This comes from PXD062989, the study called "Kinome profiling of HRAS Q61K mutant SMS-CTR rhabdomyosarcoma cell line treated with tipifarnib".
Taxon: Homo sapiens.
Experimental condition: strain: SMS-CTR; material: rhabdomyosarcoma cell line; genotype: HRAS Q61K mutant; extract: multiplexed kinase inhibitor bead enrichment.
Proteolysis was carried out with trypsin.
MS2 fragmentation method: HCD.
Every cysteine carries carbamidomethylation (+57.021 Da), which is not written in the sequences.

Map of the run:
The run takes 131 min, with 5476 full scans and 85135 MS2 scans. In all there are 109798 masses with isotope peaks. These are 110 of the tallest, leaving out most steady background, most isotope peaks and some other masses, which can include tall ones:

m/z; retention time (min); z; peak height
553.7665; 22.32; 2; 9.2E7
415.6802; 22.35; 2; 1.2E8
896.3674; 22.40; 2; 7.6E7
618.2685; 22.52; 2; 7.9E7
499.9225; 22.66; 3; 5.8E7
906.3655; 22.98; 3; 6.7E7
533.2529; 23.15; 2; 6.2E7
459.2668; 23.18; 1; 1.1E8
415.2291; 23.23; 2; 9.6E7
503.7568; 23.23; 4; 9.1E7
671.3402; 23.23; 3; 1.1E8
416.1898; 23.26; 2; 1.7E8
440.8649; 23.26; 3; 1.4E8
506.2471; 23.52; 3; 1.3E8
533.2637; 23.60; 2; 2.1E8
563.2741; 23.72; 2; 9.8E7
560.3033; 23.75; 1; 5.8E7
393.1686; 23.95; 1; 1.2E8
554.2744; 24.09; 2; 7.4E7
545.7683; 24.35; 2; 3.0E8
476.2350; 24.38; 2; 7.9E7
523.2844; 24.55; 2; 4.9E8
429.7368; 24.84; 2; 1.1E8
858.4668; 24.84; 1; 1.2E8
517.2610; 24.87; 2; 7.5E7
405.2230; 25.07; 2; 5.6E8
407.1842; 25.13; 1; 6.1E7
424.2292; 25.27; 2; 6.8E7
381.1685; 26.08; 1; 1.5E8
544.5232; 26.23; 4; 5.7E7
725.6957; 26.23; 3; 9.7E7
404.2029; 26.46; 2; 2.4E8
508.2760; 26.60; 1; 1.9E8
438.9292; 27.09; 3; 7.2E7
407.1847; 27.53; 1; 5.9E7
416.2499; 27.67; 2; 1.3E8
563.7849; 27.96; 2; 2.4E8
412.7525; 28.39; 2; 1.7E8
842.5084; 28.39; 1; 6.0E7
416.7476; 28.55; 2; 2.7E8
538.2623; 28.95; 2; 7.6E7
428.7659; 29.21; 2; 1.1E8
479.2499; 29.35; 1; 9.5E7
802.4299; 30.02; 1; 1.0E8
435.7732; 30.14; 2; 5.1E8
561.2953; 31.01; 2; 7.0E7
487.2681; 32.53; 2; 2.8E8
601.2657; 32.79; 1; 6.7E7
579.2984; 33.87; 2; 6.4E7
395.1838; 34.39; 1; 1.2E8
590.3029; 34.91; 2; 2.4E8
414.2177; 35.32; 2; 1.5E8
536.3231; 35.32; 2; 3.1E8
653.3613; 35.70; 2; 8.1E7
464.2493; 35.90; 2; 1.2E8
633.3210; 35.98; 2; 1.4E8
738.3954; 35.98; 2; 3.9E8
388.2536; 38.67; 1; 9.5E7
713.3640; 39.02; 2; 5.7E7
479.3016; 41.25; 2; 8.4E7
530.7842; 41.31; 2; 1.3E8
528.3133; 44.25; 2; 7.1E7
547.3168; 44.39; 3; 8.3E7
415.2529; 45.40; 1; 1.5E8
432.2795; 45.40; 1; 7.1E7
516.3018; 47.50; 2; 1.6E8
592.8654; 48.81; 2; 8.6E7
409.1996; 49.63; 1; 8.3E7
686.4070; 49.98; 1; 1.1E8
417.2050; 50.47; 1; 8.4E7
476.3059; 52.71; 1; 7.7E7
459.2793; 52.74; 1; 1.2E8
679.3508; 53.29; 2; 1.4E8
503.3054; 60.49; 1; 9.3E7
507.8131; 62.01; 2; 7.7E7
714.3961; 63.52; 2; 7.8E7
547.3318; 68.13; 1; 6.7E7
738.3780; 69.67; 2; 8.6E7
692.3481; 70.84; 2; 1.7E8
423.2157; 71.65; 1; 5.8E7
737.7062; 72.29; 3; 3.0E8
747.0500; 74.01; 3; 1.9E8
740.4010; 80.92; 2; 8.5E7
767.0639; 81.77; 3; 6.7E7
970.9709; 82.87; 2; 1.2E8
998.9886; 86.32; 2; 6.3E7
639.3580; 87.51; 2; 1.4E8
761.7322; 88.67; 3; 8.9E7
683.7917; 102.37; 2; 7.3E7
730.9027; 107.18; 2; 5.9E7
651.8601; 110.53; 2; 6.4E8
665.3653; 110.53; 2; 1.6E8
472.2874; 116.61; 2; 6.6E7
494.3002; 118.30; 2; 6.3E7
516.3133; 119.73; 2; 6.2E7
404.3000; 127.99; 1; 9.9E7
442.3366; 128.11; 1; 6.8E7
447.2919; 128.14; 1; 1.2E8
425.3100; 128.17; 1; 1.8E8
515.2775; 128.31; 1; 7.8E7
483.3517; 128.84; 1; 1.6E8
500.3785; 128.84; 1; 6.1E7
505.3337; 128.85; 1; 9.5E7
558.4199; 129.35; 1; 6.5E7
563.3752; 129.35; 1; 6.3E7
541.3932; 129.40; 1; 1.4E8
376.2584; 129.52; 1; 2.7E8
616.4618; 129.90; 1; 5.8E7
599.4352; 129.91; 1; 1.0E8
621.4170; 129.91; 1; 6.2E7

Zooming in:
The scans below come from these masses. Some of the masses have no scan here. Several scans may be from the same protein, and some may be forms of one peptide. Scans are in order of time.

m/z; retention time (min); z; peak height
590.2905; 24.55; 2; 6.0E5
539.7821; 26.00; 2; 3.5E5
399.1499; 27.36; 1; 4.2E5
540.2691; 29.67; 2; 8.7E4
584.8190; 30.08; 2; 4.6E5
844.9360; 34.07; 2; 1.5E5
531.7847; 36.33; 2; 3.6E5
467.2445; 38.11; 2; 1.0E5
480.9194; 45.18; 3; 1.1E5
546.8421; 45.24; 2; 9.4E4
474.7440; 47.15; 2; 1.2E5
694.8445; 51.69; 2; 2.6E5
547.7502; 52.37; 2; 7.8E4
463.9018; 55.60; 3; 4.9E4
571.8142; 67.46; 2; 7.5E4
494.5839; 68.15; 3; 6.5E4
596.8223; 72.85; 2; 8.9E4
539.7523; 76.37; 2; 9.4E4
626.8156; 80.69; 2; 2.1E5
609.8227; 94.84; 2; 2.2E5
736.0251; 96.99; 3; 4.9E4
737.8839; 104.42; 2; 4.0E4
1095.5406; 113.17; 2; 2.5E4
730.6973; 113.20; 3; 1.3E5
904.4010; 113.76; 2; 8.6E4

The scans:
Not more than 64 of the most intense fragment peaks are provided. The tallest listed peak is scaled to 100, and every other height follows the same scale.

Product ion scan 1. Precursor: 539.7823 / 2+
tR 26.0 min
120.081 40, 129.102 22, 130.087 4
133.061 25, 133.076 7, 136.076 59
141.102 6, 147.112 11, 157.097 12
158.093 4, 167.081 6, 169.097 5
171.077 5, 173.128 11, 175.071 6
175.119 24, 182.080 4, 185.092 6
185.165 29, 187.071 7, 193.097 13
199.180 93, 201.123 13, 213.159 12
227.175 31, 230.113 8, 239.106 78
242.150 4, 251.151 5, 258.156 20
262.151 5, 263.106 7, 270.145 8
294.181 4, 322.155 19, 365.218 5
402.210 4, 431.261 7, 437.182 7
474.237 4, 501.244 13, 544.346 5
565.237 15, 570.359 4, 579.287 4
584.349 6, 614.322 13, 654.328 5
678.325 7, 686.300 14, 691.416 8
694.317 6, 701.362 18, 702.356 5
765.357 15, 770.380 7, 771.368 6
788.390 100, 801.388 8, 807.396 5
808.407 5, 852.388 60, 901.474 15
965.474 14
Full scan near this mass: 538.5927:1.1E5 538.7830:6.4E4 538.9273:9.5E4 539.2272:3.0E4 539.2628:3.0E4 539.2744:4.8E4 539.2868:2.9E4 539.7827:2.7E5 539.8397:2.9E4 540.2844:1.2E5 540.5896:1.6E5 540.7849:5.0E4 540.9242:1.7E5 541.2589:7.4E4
Interpretation: ILSSIQDM(+15.99)R [99%]
From: Ephrin type-B receptor 3 (EPHB3, P54753)
Peak labels: y1 +R = 175.119, y2 +M(+15.99) = 322.155, y3 +D = 437.182, y4 +Q = 565.237, y5 +I = 678.325, y6 +S = 765.357, y7 +S = 852.388, y8 +L = 965.474, b2 +IL = 227.175, y1-NH3 = 158.093, y2-CH4SO = 258.156, y4-CH4SO = 501.244, y5-CH4SO = 614.322, y6-CH4SO = 701.362, y7-CH4SO = 788.390, y8-CH4SO = 901.474, y8-H2O²⁺ = 474.237, a2 = 199.180

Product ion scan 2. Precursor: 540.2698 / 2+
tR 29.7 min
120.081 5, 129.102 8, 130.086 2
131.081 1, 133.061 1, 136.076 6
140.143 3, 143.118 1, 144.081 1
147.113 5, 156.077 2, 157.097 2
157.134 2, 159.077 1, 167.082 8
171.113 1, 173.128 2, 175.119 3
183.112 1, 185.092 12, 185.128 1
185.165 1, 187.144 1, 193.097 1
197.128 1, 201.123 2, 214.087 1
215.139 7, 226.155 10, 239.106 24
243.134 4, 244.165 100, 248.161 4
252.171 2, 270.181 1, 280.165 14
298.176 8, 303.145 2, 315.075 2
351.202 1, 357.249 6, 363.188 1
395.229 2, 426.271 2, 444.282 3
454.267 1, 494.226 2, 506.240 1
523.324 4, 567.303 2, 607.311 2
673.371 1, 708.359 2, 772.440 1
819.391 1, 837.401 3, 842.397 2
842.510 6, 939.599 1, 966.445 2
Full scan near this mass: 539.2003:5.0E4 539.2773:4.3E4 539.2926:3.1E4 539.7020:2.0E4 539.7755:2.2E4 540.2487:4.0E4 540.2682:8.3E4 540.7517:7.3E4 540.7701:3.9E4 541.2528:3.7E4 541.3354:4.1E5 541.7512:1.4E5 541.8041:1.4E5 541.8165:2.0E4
Interpretation: LEETLMDTK [99%]
From: Ephrin type-B receptor 3 (EPHB3, P54753)
Peak labels: y1 +K = 147.113, y2 +T = 248.161, y3 +D = 363.188, y4 +M = 494.226, y5 +L = 607.311, y6 +T = 708.359, y7 +E = 837.401, y8 +E = 966.445, b2 +LE = 243.134, y1-H2O = 129.102, y1-NH3 = 130.086, y4-NH3²⁺ = 239.106, y7-H2O = 819.391, a2 = 215.139

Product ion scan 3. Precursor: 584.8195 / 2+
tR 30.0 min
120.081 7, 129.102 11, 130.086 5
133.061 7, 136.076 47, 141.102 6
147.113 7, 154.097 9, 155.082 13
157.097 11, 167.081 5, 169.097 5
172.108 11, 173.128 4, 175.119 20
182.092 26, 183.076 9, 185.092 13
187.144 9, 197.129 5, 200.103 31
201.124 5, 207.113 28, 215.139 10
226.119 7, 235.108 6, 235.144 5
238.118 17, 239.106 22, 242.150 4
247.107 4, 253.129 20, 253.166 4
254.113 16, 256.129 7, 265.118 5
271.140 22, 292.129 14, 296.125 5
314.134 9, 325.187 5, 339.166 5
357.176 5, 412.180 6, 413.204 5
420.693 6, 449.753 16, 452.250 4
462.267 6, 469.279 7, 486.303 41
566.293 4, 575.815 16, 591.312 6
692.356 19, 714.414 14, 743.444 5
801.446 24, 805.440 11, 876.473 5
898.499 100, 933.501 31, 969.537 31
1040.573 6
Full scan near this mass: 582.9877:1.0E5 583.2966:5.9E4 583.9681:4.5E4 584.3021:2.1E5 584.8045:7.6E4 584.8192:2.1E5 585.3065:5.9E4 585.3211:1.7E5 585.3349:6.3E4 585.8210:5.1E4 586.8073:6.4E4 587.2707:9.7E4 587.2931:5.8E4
Interpretation: QAAPSEVPTLR [99%]
From: Ephrin type-B receptor 3 (EPHB3, P54753)
Peak labels: y1 +R = 175.119, y4 +PTL = 486.303, y6 +EV = 714.414, y7 +S = 801.446, y8 +P = 898.499, y8²⁺ = 449.753, y9 +A = 969.537, y10 +A = 1040.573, b2 +QA = 200.103, b3 +A = 271.140, y4-NH3 = 469.279, b2-H2O = 182.092, b2-NH3 = 183.076, b3-H2O = 253.129, b3-NH3 = 254.113, a2 = 172.108, prec-H2O²⁺ = 575.815, AP-CO internal = 141.102, PS-CO internal = 157.097, PS-H2O internal = 167.081, AP internal = 169.097, PS internal = 185.092, TL-CO internal = 187.144, VP internal = 197.129, TL internal = 215.139, APS-H2O internal = 238.118, APS internal = 256.129, PSE-H2O internal = 296.125, PSE internal = 314.134, PSEV internal = 413.204

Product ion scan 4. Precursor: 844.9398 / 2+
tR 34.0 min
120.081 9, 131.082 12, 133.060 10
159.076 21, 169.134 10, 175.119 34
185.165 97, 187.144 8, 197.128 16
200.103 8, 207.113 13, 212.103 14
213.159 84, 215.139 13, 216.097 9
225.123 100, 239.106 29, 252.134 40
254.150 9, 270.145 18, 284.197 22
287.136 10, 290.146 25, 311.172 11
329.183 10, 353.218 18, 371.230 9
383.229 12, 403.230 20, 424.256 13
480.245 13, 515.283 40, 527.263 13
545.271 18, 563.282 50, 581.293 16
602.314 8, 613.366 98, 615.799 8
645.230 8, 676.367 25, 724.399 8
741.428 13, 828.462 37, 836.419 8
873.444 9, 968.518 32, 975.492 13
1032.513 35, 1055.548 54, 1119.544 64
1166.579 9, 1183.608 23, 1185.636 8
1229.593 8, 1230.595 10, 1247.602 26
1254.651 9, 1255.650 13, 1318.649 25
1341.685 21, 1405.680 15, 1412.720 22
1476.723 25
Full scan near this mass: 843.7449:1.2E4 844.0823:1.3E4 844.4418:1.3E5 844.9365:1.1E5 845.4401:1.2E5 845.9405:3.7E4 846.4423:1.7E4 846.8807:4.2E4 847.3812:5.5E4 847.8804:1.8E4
Interpretation: VIASAQSGM(+15.99)SQPLLDR [99%]
From: Ephrin type-B receptor 3 (EPHB3, P54753)
Peak labels: y1 +R = 175.119, y2 +D = 290.146, y3 +L = 403.230, y5 +PL = 613.366, y6 +Q = 741.428, y7 +S = 828.462, y8 +M(+15.99) = 975.492, y9 +G = 1032.513, y10 +S = 1119.544, y11 +Q = 1247.602, y12 +A = 1318.649, y13 +S = 1405.680, y14 +A = 1476.723, b2 +VI = 213.159, b3 +A = 284.197, b4 +S = 371.230, y6-NH3 = 724.399, y9-CH4SO = 968.518, y10-CH4SO = 1055.548, y11-CH4SO = 1183.608, y11-H2O = 1229.593, y11-NH3²⁺ = 615.799, y12-CH4SO = 1254.651, y14-CH4SO = 1412.720, b4-H2O = 353.218, b5-H2O = 424.256, a2 = 185.165, prec-NH3²⁺ = 836.419, AS-CO internal = 131.082, AS internal = 159.076, AQ internal = 200.103, QS internal = 216.097, SAQ internal = 287.136, y11-H2O iso1 = 1230.595, y12-CH4SO iso1 = 1255.650

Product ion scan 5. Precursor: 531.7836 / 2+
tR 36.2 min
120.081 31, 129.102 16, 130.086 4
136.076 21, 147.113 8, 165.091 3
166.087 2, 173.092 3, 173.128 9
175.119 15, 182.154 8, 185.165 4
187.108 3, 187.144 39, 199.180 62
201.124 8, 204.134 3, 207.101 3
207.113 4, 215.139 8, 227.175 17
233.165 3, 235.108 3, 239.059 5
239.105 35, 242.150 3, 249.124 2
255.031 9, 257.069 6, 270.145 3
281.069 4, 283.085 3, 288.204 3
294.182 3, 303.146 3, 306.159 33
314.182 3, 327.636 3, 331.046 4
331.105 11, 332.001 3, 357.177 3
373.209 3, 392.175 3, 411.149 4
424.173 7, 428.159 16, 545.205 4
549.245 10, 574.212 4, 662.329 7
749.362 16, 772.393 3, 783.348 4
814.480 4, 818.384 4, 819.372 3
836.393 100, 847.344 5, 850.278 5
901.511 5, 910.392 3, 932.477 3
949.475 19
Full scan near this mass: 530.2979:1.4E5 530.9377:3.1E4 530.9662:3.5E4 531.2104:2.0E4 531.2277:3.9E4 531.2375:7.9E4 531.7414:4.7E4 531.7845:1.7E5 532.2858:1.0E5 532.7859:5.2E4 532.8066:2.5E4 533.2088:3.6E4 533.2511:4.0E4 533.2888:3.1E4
Against scan 1, the neutral mass is about 16.00 Da lighter. Shared peaks include that scan's b2 and y1. Moved by the same mass: that scan's y2 to 306.159, y4 to 549.245, y5 to 662.329, y6 to 749.362, y7 to 836.393.
Interpretation: ILSSIQDMR [99%]
From: Ephrin type-B receptor 3 (EPHB3, P54753)
Peak labels: y1 +R = 175.119, y2 +M = 306.159, y4 +QD = 549.245, y5 +I = 662.329, y6 +S = 749.362, y7 +S = 836.393, y8 +L = 949.475, b2 +IL = 227.175, y7-H2O = 818.384, y7-NH3 = 819.372, a2 = 199.180, LS-CO internal = 173.128, LS internal = 201.124, IQ internal = 242.150, IQD internal = 357.177

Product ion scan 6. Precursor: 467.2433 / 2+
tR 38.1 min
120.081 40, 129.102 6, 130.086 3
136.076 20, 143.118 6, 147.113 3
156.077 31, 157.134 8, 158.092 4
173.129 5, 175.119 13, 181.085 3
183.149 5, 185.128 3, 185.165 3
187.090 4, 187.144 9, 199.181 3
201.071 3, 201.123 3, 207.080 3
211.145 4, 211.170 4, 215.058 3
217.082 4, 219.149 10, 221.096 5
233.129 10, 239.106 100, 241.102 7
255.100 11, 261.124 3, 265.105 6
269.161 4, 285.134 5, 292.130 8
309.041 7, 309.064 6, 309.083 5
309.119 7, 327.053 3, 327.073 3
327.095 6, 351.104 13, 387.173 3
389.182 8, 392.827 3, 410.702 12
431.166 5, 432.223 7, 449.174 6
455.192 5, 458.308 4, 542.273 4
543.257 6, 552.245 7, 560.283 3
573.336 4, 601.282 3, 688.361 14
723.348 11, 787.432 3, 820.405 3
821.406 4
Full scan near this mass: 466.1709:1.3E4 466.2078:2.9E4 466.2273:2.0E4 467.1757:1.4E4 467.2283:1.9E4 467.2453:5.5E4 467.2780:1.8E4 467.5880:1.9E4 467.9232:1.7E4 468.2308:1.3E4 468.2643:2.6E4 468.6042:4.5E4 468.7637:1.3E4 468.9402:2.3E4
Interpretation: LPYQYLH [99%]
From: Endoplasmic reticulum protein SC65 (P3H4, Q92791)
Peak labels: y1 +H = 156.077, y2 +L = 269.161, y3 +Y = 432.223, y4 +Q = 560.283, y5 +Y = 723.348, y6 +P = 820.405, y6²⁺ = 410.702, b2 +LP = 211.145, y4-H2O = 542.273, y4-NH3 = 543.257, a2 = 183.149, PYQ internal = 389.182, YQY internal = 455.192, PYQY internal = 552.245, imm. Y = 136.076

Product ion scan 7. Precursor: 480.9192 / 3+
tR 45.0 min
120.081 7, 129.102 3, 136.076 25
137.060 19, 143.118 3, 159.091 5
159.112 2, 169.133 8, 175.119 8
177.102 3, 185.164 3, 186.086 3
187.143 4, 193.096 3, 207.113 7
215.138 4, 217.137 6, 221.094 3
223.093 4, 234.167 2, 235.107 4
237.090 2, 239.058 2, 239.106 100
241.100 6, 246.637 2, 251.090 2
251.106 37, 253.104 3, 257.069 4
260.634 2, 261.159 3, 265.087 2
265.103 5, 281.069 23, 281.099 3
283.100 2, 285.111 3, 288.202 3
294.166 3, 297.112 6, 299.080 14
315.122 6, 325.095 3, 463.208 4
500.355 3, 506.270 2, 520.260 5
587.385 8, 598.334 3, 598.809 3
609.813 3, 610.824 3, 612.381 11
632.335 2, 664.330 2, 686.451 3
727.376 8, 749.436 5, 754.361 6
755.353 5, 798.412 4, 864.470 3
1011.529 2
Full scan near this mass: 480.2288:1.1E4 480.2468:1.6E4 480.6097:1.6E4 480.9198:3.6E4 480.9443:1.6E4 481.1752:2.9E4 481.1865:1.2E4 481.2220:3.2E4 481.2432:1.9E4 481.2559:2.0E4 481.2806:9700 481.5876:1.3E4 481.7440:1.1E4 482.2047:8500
Interpretation: IMGQFDHPNIIR [90%]
From: Ephrin type-B receptor 3 (EPHB3, P54753) (or a close relative)
Peak labels: y1 +R = 175.119, y2 +I = 288.202, y5 +PNI = 612.381, y6 +H = 749.436, y7 +D = 864.470, y8 +F = 1011.529, y8²⁺ = 506.270, y10²⁺ +GQ = 598.809, y11²⁺ +M = 664.330, a2 = 217.137, imm. F = 120.081

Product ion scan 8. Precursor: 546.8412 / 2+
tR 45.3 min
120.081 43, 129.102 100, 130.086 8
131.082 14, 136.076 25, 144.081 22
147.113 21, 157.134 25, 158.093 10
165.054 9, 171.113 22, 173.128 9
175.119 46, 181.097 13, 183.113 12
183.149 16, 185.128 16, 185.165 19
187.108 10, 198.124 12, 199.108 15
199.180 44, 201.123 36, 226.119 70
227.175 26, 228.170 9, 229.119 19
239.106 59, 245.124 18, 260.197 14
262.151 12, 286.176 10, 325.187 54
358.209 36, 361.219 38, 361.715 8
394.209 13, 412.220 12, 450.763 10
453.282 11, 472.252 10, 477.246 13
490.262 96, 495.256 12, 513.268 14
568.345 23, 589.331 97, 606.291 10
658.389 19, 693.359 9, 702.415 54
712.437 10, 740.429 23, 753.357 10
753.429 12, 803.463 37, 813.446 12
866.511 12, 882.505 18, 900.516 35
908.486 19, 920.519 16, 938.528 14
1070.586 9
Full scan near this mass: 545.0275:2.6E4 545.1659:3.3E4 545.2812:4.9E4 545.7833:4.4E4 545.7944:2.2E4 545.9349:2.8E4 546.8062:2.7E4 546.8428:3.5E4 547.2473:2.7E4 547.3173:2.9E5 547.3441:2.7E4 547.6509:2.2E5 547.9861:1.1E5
Interpretation: LLIGQPLPNK [90%]
From: Serine/threonine-protein kinase PLK4 (PLK4, O00444)
Peak labels: y1 +K = 147.113, y3 +PN = 358.209, y5 +PL = 568.345, y7 +GQ = 753.429, y8 +I = 866.511, b2 +LL = 227.175, y1-H2O = 129.102, y1-NH3 = 130.086, a2 = 199.180
Probably co-isolated: KVPQVSTPTLVEVSR, charge 3, m/z 547.32; its peaks: y1 = 175.119, b2 = 228.170, y2 = 262.151, y3 = 361.219, b4 = 453.282, y4 = 490.262, y5 = 589.331, y6 = 702.415, b7 = 740.429, y7 = 803.463, y8 = 900.516, b9 = 938.528

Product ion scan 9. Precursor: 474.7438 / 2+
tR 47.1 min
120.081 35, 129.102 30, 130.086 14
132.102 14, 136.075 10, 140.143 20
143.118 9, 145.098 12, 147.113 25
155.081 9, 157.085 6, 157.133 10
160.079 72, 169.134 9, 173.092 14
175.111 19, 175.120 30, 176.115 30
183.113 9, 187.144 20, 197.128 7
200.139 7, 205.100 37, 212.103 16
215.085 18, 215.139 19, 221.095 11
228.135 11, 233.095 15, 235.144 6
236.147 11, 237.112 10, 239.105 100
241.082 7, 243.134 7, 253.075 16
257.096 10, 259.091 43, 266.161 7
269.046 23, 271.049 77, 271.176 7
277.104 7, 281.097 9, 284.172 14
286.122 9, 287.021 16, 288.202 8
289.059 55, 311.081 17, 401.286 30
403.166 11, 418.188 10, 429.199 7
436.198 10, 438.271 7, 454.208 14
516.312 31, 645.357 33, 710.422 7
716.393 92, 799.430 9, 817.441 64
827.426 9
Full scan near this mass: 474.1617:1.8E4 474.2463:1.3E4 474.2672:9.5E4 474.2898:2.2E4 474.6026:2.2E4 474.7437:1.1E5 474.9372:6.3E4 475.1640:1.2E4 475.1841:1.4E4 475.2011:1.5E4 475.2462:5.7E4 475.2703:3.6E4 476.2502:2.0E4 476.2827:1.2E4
Interpretation: MTAEDLLR [99%]
From: Ephrin type-B receptor 3 (EPHB3, P54753)
Peak labels: y1 +R = 175.120, y2 +L = 288.202, y3 +L = 401.286, y4 +D = 516.312, y5 +E = 645.357, y6 +A = 716.393, y7 +T = 817.441, b2 +MT = 233.095, y2-NH3 = 271.176, y7-H2O = 799.430, b2-H2O = 215.085, b3-H2O = 286.122, a2 = 205.100, AEDL internal = 429.199

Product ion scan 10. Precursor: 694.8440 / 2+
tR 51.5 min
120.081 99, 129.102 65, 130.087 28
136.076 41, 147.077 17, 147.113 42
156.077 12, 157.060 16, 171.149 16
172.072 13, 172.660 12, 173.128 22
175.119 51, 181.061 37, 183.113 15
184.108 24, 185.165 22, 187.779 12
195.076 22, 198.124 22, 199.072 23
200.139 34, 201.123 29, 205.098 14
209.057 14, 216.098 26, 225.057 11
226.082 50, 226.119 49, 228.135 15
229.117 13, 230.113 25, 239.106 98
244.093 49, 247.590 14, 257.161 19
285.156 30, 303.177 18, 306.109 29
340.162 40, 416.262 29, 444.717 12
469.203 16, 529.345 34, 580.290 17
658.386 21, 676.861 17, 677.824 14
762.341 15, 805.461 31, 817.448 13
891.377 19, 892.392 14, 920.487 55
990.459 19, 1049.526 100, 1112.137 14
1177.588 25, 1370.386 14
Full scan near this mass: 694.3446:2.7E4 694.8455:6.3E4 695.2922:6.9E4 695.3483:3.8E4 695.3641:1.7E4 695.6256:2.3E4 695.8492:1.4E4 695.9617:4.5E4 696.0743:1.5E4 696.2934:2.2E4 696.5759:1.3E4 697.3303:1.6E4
Interpretation: NPQEDFELIQR [99%]
From: Mitogen-activated protein kinase kinase kinase kinase 3 (MAP4K3, Q8IVH8)
Peak labels: y1 +R = 175.119, y2 +Q = 303.177, y3 +I = 416.262, y4 +L = 529.345, y5 +E = 658.386, y6 +F = 805.461, y7 +D = 920.487, y8 +E = 1049.526, y9 +Q = 1177.588, b3 +NPQ = 340.162, b4 +E = 469.203, y9-H2O²⁺ = 580.290, b2-NH3 = 195.076, a2 = 184.108, imm. F = 120.081

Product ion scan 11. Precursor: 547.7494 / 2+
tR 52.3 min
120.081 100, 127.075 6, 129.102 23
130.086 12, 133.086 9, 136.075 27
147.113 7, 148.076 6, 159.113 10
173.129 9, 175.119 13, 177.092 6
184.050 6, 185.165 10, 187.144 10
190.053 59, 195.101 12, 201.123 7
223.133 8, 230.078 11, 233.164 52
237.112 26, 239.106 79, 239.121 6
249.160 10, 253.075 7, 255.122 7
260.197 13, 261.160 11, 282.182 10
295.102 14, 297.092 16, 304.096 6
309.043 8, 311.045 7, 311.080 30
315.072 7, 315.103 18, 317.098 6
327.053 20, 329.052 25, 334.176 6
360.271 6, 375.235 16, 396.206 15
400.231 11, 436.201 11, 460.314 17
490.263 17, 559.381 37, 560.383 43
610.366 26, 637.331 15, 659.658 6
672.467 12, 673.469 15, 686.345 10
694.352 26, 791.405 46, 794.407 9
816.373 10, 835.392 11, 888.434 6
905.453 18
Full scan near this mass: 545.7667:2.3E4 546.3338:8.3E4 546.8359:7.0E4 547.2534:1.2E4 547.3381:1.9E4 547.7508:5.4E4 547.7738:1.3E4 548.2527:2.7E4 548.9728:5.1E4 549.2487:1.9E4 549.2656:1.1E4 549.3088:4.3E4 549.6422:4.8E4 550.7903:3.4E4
Interpretation: (+42.01)-M(+15.99)NPGFDLSR [99%]
From: Mitogen-activated protein kinase kinase kinase kinase 3 (MAP4K3, Q8IVH8)
Peak labels: y1 +R = 175.119, y3 +LS = 375.235, y4 +D = 490.263, y5 +F = 637.331, y6 +G = 694.352, y7 +P = 791.405, y7²⁺ = 396.206, y8 +N = 905.453, b1 +(+42.01)-M(+15.99) = 190.053, b2 +N = 304.096, imm. F = 120.081

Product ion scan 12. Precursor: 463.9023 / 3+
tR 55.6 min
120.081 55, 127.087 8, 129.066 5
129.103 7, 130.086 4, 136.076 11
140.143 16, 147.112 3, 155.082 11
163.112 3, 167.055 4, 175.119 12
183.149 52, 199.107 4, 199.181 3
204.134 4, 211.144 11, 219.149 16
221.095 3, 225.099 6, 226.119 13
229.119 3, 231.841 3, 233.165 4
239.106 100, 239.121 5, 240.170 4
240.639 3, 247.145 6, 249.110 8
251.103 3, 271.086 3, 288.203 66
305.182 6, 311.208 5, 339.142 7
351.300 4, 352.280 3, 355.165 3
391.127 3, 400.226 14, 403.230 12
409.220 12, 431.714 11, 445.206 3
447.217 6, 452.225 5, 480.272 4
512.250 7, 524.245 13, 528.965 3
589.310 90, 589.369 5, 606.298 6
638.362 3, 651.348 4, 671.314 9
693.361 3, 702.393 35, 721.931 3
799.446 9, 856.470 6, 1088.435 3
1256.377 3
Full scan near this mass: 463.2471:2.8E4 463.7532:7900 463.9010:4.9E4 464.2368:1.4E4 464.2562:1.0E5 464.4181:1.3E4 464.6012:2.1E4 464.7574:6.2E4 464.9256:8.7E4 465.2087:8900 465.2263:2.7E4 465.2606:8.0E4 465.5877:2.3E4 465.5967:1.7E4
Interpretation: SHNLPGLFDYAR [95%]
From: Mitogen-activated protein kinase kinase kinase kinase 3 (MAP4K3, Q8IVH8)
Peak labels: y1 +R = 175.119, y3 +YA = 409.220, y4 +D = 524.245, y5 +F = 671.314, b2 +SH = 225.099, b3 +N = 339.142, b4 +L = 452.225, b6 +PG = 606.298, imm. F = 120.081, imm. Y = 136.076

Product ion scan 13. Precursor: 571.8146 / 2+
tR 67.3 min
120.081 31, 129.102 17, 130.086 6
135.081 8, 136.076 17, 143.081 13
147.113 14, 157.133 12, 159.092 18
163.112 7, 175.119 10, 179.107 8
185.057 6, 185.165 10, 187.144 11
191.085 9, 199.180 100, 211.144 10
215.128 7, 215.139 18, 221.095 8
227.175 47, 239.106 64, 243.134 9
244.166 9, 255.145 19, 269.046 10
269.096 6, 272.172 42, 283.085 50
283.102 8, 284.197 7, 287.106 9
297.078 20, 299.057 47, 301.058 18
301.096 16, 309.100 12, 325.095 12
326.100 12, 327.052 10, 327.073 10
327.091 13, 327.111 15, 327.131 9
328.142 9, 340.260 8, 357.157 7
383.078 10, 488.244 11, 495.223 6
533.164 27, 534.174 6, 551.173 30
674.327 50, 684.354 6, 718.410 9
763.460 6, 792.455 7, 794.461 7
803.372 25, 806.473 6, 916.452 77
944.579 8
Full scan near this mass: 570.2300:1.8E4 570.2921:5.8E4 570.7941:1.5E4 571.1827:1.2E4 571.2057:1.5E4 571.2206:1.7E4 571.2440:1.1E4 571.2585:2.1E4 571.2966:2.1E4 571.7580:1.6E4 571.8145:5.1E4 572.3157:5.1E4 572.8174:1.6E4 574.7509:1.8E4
Interpretation: LILEWSEPR [99%]
From: Ephrin type-B receptor 3 (EPHB3, P54753)
Peak labels: y1 +R = 175.119, y2 +P = 272.172, y4 +SE = 488.244, y5 +W = 674.327, y6 +E = 803.372, y7 +L = 916.452, b2 +LI = 227.175, b3 +L = 340.260, y2-NH3 = 255.145, a2 = 199.180, imm. W = 159.092

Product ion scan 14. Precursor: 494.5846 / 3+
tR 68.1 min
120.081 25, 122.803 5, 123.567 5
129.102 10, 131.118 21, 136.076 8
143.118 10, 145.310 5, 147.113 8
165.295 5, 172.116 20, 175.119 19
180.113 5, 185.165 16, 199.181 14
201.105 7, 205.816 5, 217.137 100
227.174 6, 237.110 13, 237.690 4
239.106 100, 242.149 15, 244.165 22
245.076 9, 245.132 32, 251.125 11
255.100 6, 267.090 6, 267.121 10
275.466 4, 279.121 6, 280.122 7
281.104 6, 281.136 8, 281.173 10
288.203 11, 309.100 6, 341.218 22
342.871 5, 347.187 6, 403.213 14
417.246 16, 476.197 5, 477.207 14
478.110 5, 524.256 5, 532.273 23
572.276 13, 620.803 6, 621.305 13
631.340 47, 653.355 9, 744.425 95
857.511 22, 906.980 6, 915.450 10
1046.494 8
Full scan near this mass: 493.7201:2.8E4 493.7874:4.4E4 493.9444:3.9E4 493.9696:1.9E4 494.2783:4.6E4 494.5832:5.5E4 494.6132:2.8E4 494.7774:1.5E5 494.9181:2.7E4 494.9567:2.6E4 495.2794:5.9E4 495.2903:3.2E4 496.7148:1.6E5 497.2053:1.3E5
Interpretation: LQPPMFDLHPMR [90%]
From: Mitogen-activated protein kinase kinase kinase kinase 3 (MAP4K3, Q8IVH8) (or a close relative)
Peak labels: y1 +R = 175.119, y3 +PM = 403.213, y5 +LH = 653.355, y7 +FD = 915.450, y8 +M = 1046.494, y9²⁺ +P = 572.276, y10²⁺ +P = 620.803, b2 +LQ = 242.149, imm. F = 120.081

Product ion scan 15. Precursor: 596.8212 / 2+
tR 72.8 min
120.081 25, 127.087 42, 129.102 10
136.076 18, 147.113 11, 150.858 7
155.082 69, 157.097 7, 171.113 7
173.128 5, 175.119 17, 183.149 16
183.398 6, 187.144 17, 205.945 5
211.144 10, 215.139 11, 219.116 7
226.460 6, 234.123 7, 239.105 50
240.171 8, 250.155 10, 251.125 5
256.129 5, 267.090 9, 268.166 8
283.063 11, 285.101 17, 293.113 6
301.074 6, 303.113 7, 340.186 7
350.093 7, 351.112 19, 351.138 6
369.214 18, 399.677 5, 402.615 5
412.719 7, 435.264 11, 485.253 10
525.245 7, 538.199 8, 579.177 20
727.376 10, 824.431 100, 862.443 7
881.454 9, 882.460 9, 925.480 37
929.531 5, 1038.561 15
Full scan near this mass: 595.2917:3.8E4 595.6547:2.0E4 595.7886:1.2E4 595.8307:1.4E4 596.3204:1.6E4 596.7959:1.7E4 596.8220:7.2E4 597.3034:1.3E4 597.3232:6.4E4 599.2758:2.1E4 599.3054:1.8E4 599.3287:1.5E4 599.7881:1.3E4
Interpretation: GPITPLEFYR [99%]
From: Bleomycin hydrolase (BLMH, Q13867)
Peak labels: y1 +R = 175.119, y3 +FY = 485.253, y5 +LE = 727.376, y6 +P = 824.431, y6²⁺ = 412.719, y7 +T = 925.480, y8 +I = 1038.561, b2 +GP = 155.082, b3 +I = 268.166, b4 +T = 369.214, b3-H2O = 250.155, a2 = 127.087, a3 = 240.171, PI-CO internal = 183.149, IT-CO internal = 187.144, PI internal = 211.144, IT internal = 215.139, PLE internal = 340.186, imm. F = 120.081, imm. Y = 136.076

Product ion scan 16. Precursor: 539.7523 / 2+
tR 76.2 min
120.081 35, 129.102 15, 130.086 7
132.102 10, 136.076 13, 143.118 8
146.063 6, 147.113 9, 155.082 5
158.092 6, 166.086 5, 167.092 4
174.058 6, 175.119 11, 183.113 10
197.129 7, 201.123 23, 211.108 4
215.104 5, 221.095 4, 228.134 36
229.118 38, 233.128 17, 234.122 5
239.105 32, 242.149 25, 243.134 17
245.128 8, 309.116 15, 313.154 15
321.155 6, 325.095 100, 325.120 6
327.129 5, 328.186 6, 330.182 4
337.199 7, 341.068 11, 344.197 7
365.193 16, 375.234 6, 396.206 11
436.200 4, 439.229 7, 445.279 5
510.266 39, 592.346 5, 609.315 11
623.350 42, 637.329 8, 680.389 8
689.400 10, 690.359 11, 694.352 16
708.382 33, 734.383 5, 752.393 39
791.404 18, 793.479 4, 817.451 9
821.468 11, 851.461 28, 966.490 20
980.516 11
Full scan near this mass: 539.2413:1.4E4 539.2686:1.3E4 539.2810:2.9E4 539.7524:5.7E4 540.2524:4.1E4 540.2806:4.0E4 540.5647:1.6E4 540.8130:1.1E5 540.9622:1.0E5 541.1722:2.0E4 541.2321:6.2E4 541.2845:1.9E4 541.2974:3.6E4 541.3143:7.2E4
Compared with scan 11, this peptide measures about 15.99 Da lighter. Recurring here: scan 11's y1, y3, y5, y6, y7 and y7²⁺. Moved by the same mass: that scan's b1 to 174.058.
Interpretation: (+42.01)-MNPGFDLSR [90%]
From: Mitogen-activated protein kinase kinase kinase kinase 3 (MAP4K3, Q8IVH8)
Peak labels: y1 +R = 175.119, y3 +LS = 375.234, y5 +FD = 637.329, y6 +G = 694.352, y7 +P = 791.404, y7²⁺ = 396.206, b1 +(+42.01)-M = 174.058, y1-NH3 = 158.092, a1 = 146.063, imm. F = 120.081

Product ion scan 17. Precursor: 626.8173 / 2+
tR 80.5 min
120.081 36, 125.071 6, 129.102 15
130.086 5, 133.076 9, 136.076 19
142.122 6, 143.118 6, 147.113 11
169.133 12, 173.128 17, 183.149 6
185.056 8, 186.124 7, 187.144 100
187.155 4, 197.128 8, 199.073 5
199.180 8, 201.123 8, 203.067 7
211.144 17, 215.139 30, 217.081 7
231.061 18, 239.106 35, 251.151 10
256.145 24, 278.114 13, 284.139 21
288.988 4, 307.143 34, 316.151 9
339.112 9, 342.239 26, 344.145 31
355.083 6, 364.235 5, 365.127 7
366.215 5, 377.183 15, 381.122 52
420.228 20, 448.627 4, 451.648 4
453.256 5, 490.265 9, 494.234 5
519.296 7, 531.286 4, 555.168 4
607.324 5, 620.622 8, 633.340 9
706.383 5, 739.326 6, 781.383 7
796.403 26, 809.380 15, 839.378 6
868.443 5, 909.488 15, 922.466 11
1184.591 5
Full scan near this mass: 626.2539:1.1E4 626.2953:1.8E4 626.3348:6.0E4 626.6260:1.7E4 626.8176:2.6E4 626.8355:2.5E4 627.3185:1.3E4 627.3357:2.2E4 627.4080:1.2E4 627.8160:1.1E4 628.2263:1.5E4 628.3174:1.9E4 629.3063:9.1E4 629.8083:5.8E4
Interpretation: DDLLYNVICK [99%]
From: Ephrin type-B receptor 3 (EPHB3, P54753)
Peak labels: y1 +K = 147.113, y2 +C = 307.143, y3 +I = 420.228, y4 +V = 519.296, y5 +N = 633.340, y6 +Y = 796.403, y7 +L = 909.488, b2 +DD = 231.061, b3 +L = 344.145, y1-H2O = 129.102, y1-NH3 = 130.086, a2 = 203.067, a3 = 316.151, YNV internal = 377.183, LYNV internal = 490.265, imm. Y = 136.076

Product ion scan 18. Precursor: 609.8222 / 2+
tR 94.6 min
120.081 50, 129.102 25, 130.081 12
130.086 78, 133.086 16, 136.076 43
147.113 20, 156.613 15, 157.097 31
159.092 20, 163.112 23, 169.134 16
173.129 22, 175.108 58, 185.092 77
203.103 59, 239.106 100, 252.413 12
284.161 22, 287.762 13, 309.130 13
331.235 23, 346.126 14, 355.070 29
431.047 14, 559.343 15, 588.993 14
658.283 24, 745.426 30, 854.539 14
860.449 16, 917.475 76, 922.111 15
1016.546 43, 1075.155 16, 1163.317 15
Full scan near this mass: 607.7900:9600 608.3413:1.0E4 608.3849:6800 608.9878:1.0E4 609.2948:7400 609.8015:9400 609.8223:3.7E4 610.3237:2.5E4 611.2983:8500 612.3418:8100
Interpretation: TTVGDWLDAIK [99%]
From: Ephrin type-B receptor 3 (EPHB3, P54753)
Peak labels: y1 +K = 147.113, y3 +AI = 331.235, y5 +LD = 559.343, y6 +W = 745.426, y7 +D = 860.449, y8 +G = 917.475, y9 +V = 1016.546, b2 +TT = 203.103, y1-H2O = 129.102, y1-NH3 = 130.086, b2-H2O = 185.092, b3-H2O = 284.161, a2 = 175.108, VG internal = 157.097, imm. W = 159.092

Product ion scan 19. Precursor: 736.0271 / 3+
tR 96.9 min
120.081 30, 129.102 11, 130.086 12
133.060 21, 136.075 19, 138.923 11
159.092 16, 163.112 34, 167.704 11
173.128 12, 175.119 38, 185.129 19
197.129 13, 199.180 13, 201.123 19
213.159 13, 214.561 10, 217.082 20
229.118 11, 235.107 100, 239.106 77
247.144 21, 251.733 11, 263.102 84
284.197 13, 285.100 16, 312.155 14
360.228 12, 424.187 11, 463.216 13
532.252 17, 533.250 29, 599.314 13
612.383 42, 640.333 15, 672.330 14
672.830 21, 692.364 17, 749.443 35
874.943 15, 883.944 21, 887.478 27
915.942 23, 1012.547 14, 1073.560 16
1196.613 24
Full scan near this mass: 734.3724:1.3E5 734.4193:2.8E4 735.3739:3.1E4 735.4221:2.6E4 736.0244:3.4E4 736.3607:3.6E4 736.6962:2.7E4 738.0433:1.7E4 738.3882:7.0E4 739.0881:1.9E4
Relative to scan 7, the neutral mass is about 765.32 Da heavier. The peaks in common include that scan's y1, y5 and y6.
Interpretation: DFLSEASIM(+15.99)GQFDHPNIIR [90%]
From: Ephrin type-B receptor 3 (EPHB3, P54753) (or a close relative)
Peak labels: y1 +R = 175.119, y5 = 612.383, y6 +H = 749.443, y10 = 1196.613, y11²⁺ +M(+15.99) = 672.330, y16²⁺ = 915.942, b2 +DF = 263.102, b4 +LS = 463.216, y11-CH4SO²⁺ = 640.333, y16-CH4SO²⁺ = 883.944, a2 = 235.107, imm. F = 120.081, y11²⁺ iso1 = 672.830

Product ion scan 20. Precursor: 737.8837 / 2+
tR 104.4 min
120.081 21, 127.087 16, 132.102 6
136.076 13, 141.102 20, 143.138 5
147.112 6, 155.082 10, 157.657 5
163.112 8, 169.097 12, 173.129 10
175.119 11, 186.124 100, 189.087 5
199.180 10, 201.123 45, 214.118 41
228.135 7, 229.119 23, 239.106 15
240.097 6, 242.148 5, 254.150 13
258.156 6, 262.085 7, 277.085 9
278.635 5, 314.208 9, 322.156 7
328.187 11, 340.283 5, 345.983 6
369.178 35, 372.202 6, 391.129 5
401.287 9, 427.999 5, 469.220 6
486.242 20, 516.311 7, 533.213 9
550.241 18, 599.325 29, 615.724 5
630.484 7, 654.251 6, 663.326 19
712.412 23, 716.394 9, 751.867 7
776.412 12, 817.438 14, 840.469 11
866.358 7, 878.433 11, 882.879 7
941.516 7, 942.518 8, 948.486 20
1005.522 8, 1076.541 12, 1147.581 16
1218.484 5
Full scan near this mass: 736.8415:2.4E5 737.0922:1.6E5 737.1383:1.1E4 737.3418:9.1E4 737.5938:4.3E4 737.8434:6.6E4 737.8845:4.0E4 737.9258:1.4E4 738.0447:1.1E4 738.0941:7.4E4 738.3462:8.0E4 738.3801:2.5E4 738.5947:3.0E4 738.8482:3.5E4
Against scan 9, the neutral mass is about 526.28 Da heavier. The peaks in common include scan 9's y1, y3, y4, y6 and y7.
Interpretation: DLVAQMTAEDLLR [99%]
From: Ephrin type-B receptor 3 (EPHB3, P54753)
Peak labels: y1 +R = 175.119, y3 +LL = 401.287, y4 +D = 516.311, y6 +AE = 716.394, y7 +T = 817.438, y8 +M = 948.486, y9 +Q = 1076.541, y10 +A = 1147.581, b2 +DL = 229.119, b3 +V = 328.187, a2 = 201.123

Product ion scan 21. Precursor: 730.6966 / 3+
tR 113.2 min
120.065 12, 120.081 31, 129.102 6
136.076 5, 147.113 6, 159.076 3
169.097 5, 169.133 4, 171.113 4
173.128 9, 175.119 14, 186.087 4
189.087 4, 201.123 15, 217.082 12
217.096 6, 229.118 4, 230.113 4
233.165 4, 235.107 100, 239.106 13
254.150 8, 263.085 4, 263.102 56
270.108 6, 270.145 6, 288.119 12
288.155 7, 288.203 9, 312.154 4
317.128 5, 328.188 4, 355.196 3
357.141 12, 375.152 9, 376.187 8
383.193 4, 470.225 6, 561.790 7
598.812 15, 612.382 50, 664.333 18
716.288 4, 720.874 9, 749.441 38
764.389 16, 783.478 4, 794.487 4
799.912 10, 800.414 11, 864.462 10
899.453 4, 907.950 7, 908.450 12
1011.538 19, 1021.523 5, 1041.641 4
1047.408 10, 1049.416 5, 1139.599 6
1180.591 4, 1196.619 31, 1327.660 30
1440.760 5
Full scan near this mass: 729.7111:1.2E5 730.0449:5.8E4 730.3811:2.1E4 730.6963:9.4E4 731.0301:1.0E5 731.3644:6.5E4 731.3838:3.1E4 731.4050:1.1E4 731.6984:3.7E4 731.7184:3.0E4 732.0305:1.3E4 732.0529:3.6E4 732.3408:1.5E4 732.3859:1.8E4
Against scan 19, this peptide measures about 15.99 Da lighter. Recurring here: that scan's b2, y1, y5, y6 and y10. Shifted by that mass, divided by the ion's charge: that scan's y11²⁺ to 664.333, y16²⁺ to 907.950.
Interpretation: DFLSEASIMGQFDHPNIIR [99%]
From: Ephrin type-B receptor 3 (EPHB3, P54753) (or a close relative)
Peak labels: y1 +R = 175.119, y2 +I = 288.203, y5 +PNI = 612.382, y6 +H = 749.441, y7 +D = 864.462, y8 +F = 1011.538, y9 +Q = 1139.599, y10 +G = 1196.619, y10²⁺ = 598.812, y11 +M = 1327.660, y11²⁺ = 664.333, y12²⁺ +I = 720.874, y13²⁺ +S = 764.389, y14²⁺ +A = 799.912, y16²⁺ +SE = 907.950, b2 +DF = 263.102, b3 +L = 376.187, y9-NH3²⁺ = 561.790, a2 = 235.107, AS internal = 159.076, LS-CO internal = 173.128, GQ internal = 186.087, SE-CO internal = 189.087, LS internal = 201.123, SE internal = 217.082, SEA-H2O internal = 270.108, SEA internal = 288.119, MGQ internal = 317.128, SEAS internal = 375.152, imm. F = 120.081, y14²⁺ iso1 = 800.414, y16²⁺ iso1 = 908.450

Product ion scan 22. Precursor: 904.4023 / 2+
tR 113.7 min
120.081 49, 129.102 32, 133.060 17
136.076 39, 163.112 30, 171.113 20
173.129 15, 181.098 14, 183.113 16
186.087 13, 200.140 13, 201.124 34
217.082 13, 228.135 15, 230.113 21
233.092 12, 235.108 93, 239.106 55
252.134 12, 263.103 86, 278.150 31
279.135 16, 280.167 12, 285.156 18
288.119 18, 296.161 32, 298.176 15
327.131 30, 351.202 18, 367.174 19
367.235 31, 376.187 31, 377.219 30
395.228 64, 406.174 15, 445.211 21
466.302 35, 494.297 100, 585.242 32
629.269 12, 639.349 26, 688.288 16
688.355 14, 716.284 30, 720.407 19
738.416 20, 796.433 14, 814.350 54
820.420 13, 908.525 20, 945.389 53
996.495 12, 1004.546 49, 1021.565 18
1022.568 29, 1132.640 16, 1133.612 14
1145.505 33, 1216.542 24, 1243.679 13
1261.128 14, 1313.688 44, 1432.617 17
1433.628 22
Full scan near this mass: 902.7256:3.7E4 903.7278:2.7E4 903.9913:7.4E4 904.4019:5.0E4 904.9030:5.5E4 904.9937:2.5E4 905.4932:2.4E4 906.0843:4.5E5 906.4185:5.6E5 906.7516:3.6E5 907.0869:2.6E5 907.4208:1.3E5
Compared with scan 21, the neutral mass is about 382.28 Da lighter. Shared peaks include scan 21's b2 and b3. Moved by the same mass: scan 21's y8 to 629.269 (y5 here), y10 to 814.350 (y7 here), y11 to 945.389 (y8 here).
Interpretation: DFLSEASIMGQFDHPN [99%]
From: Ephrin type-B receptor 3 (EPHB3, P54753) (or a close relative)
Peak labels: y1 +N = 133.060, y2 +P = 230.113, y3 +H = 367.174, y5 +FD = 629.269, y7 +GQ = 814.350, y8 +M = 945.389, y10 +SI = 1145.505, y11 +A = 1216.542, y13 +SE = 1432.617, b2 +DF = 263.103, b3 +L = 376.187, b4-H2O = 445.211, a2 = 235.108, SEA internal = 288.119, imm. F = 120.081, y13 iso1 = 1433.628

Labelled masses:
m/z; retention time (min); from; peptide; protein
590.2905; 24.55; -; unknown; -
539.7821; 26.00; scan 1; ILSSIQDM(+15.99)R; EPHB3
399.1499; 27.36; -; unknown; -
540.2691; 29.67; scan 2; LEETLMDTK; EPHB3
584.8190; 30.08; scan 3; QAAPSEVPTLR; EPHB3
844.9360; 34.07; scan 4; VIASAQSGM(+15.99)SQPLLDR; EPHB3
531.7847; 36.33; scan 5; ILSSIQDMR; EPHB3
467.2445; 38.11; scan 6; LPYQYLH; P3H4
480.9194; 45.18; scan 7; IMGQFDHPNIIR; EPHB3 (or a close relative)
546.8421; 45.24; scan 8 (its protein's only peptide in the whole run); LLIGQPLPNK; PLK4 (rests on one peptide)
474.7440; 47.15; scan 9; MTAEDLLR; EPHB3
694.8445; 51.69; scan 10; NPQEDFELIQR; MAP4K3
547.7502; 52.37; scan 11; (+42.01)-M(+15.99)NPGFDLSR; MAP4K3
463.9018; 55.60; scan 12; SHNLPGLFDYAR; MAP4K3
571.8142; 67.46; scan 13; LILEWSEPR; EPHB3
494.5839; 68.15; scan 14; LQPPMFDLHPMR; MAP4K3 (or a close relative)
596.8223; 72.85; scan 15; GPITPLEFYR; BLMH
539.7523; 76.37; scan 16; (+42.01)-MNPGFDLSR; MAP4K3
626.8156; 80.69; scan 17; DDLLYNVICK; EPHB3
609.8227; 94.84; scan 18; TTVGDWLDAIK; EPHB3
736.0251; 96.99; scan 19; DFLSEASIM(+15.99)GQFDHPNIIR; EPHB3 (or a close relative)
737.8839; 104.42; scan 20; DLVAQMTAEDLLR; EPHB3
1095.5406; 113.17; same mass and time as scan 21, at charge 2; DFLSEASIMGQFDHPNIIR; EPHB3 (or a close relative)
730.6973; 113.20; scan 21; DFLSEASIMGQFDHPNIIR; EPHB3 (or a close relative)
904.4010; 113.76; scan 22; DFLSEASIMGQFDHPN; EPHB3 (or a close relative)

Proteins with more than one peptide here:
- Scans 1, 2, 3, 4, 5, 7, 9, 13, 17, 18, 19, 20, 21 and 22: 12 peptides of Ephrin type-B receptor 3 (EPHB3, P54753). These scans cover residues 38-46, 355-363, 369-378, 450-460, 678-696, 904-919, 928-938, 955-967 and 979-987 of its 998 residues. 3 of the peptides could also come from a close relative.
- Scans 10, 11, 12, 14 and 16: 4 peptides of Mitogen-activated protein kinase kinase kinase kinase 3 (MAP4K3, Q8IVH8). These scans cover residues 1-9, 11-21, 210-221 and 626-637 of its 894 residues. 1 of the peptides could also come from a close relative.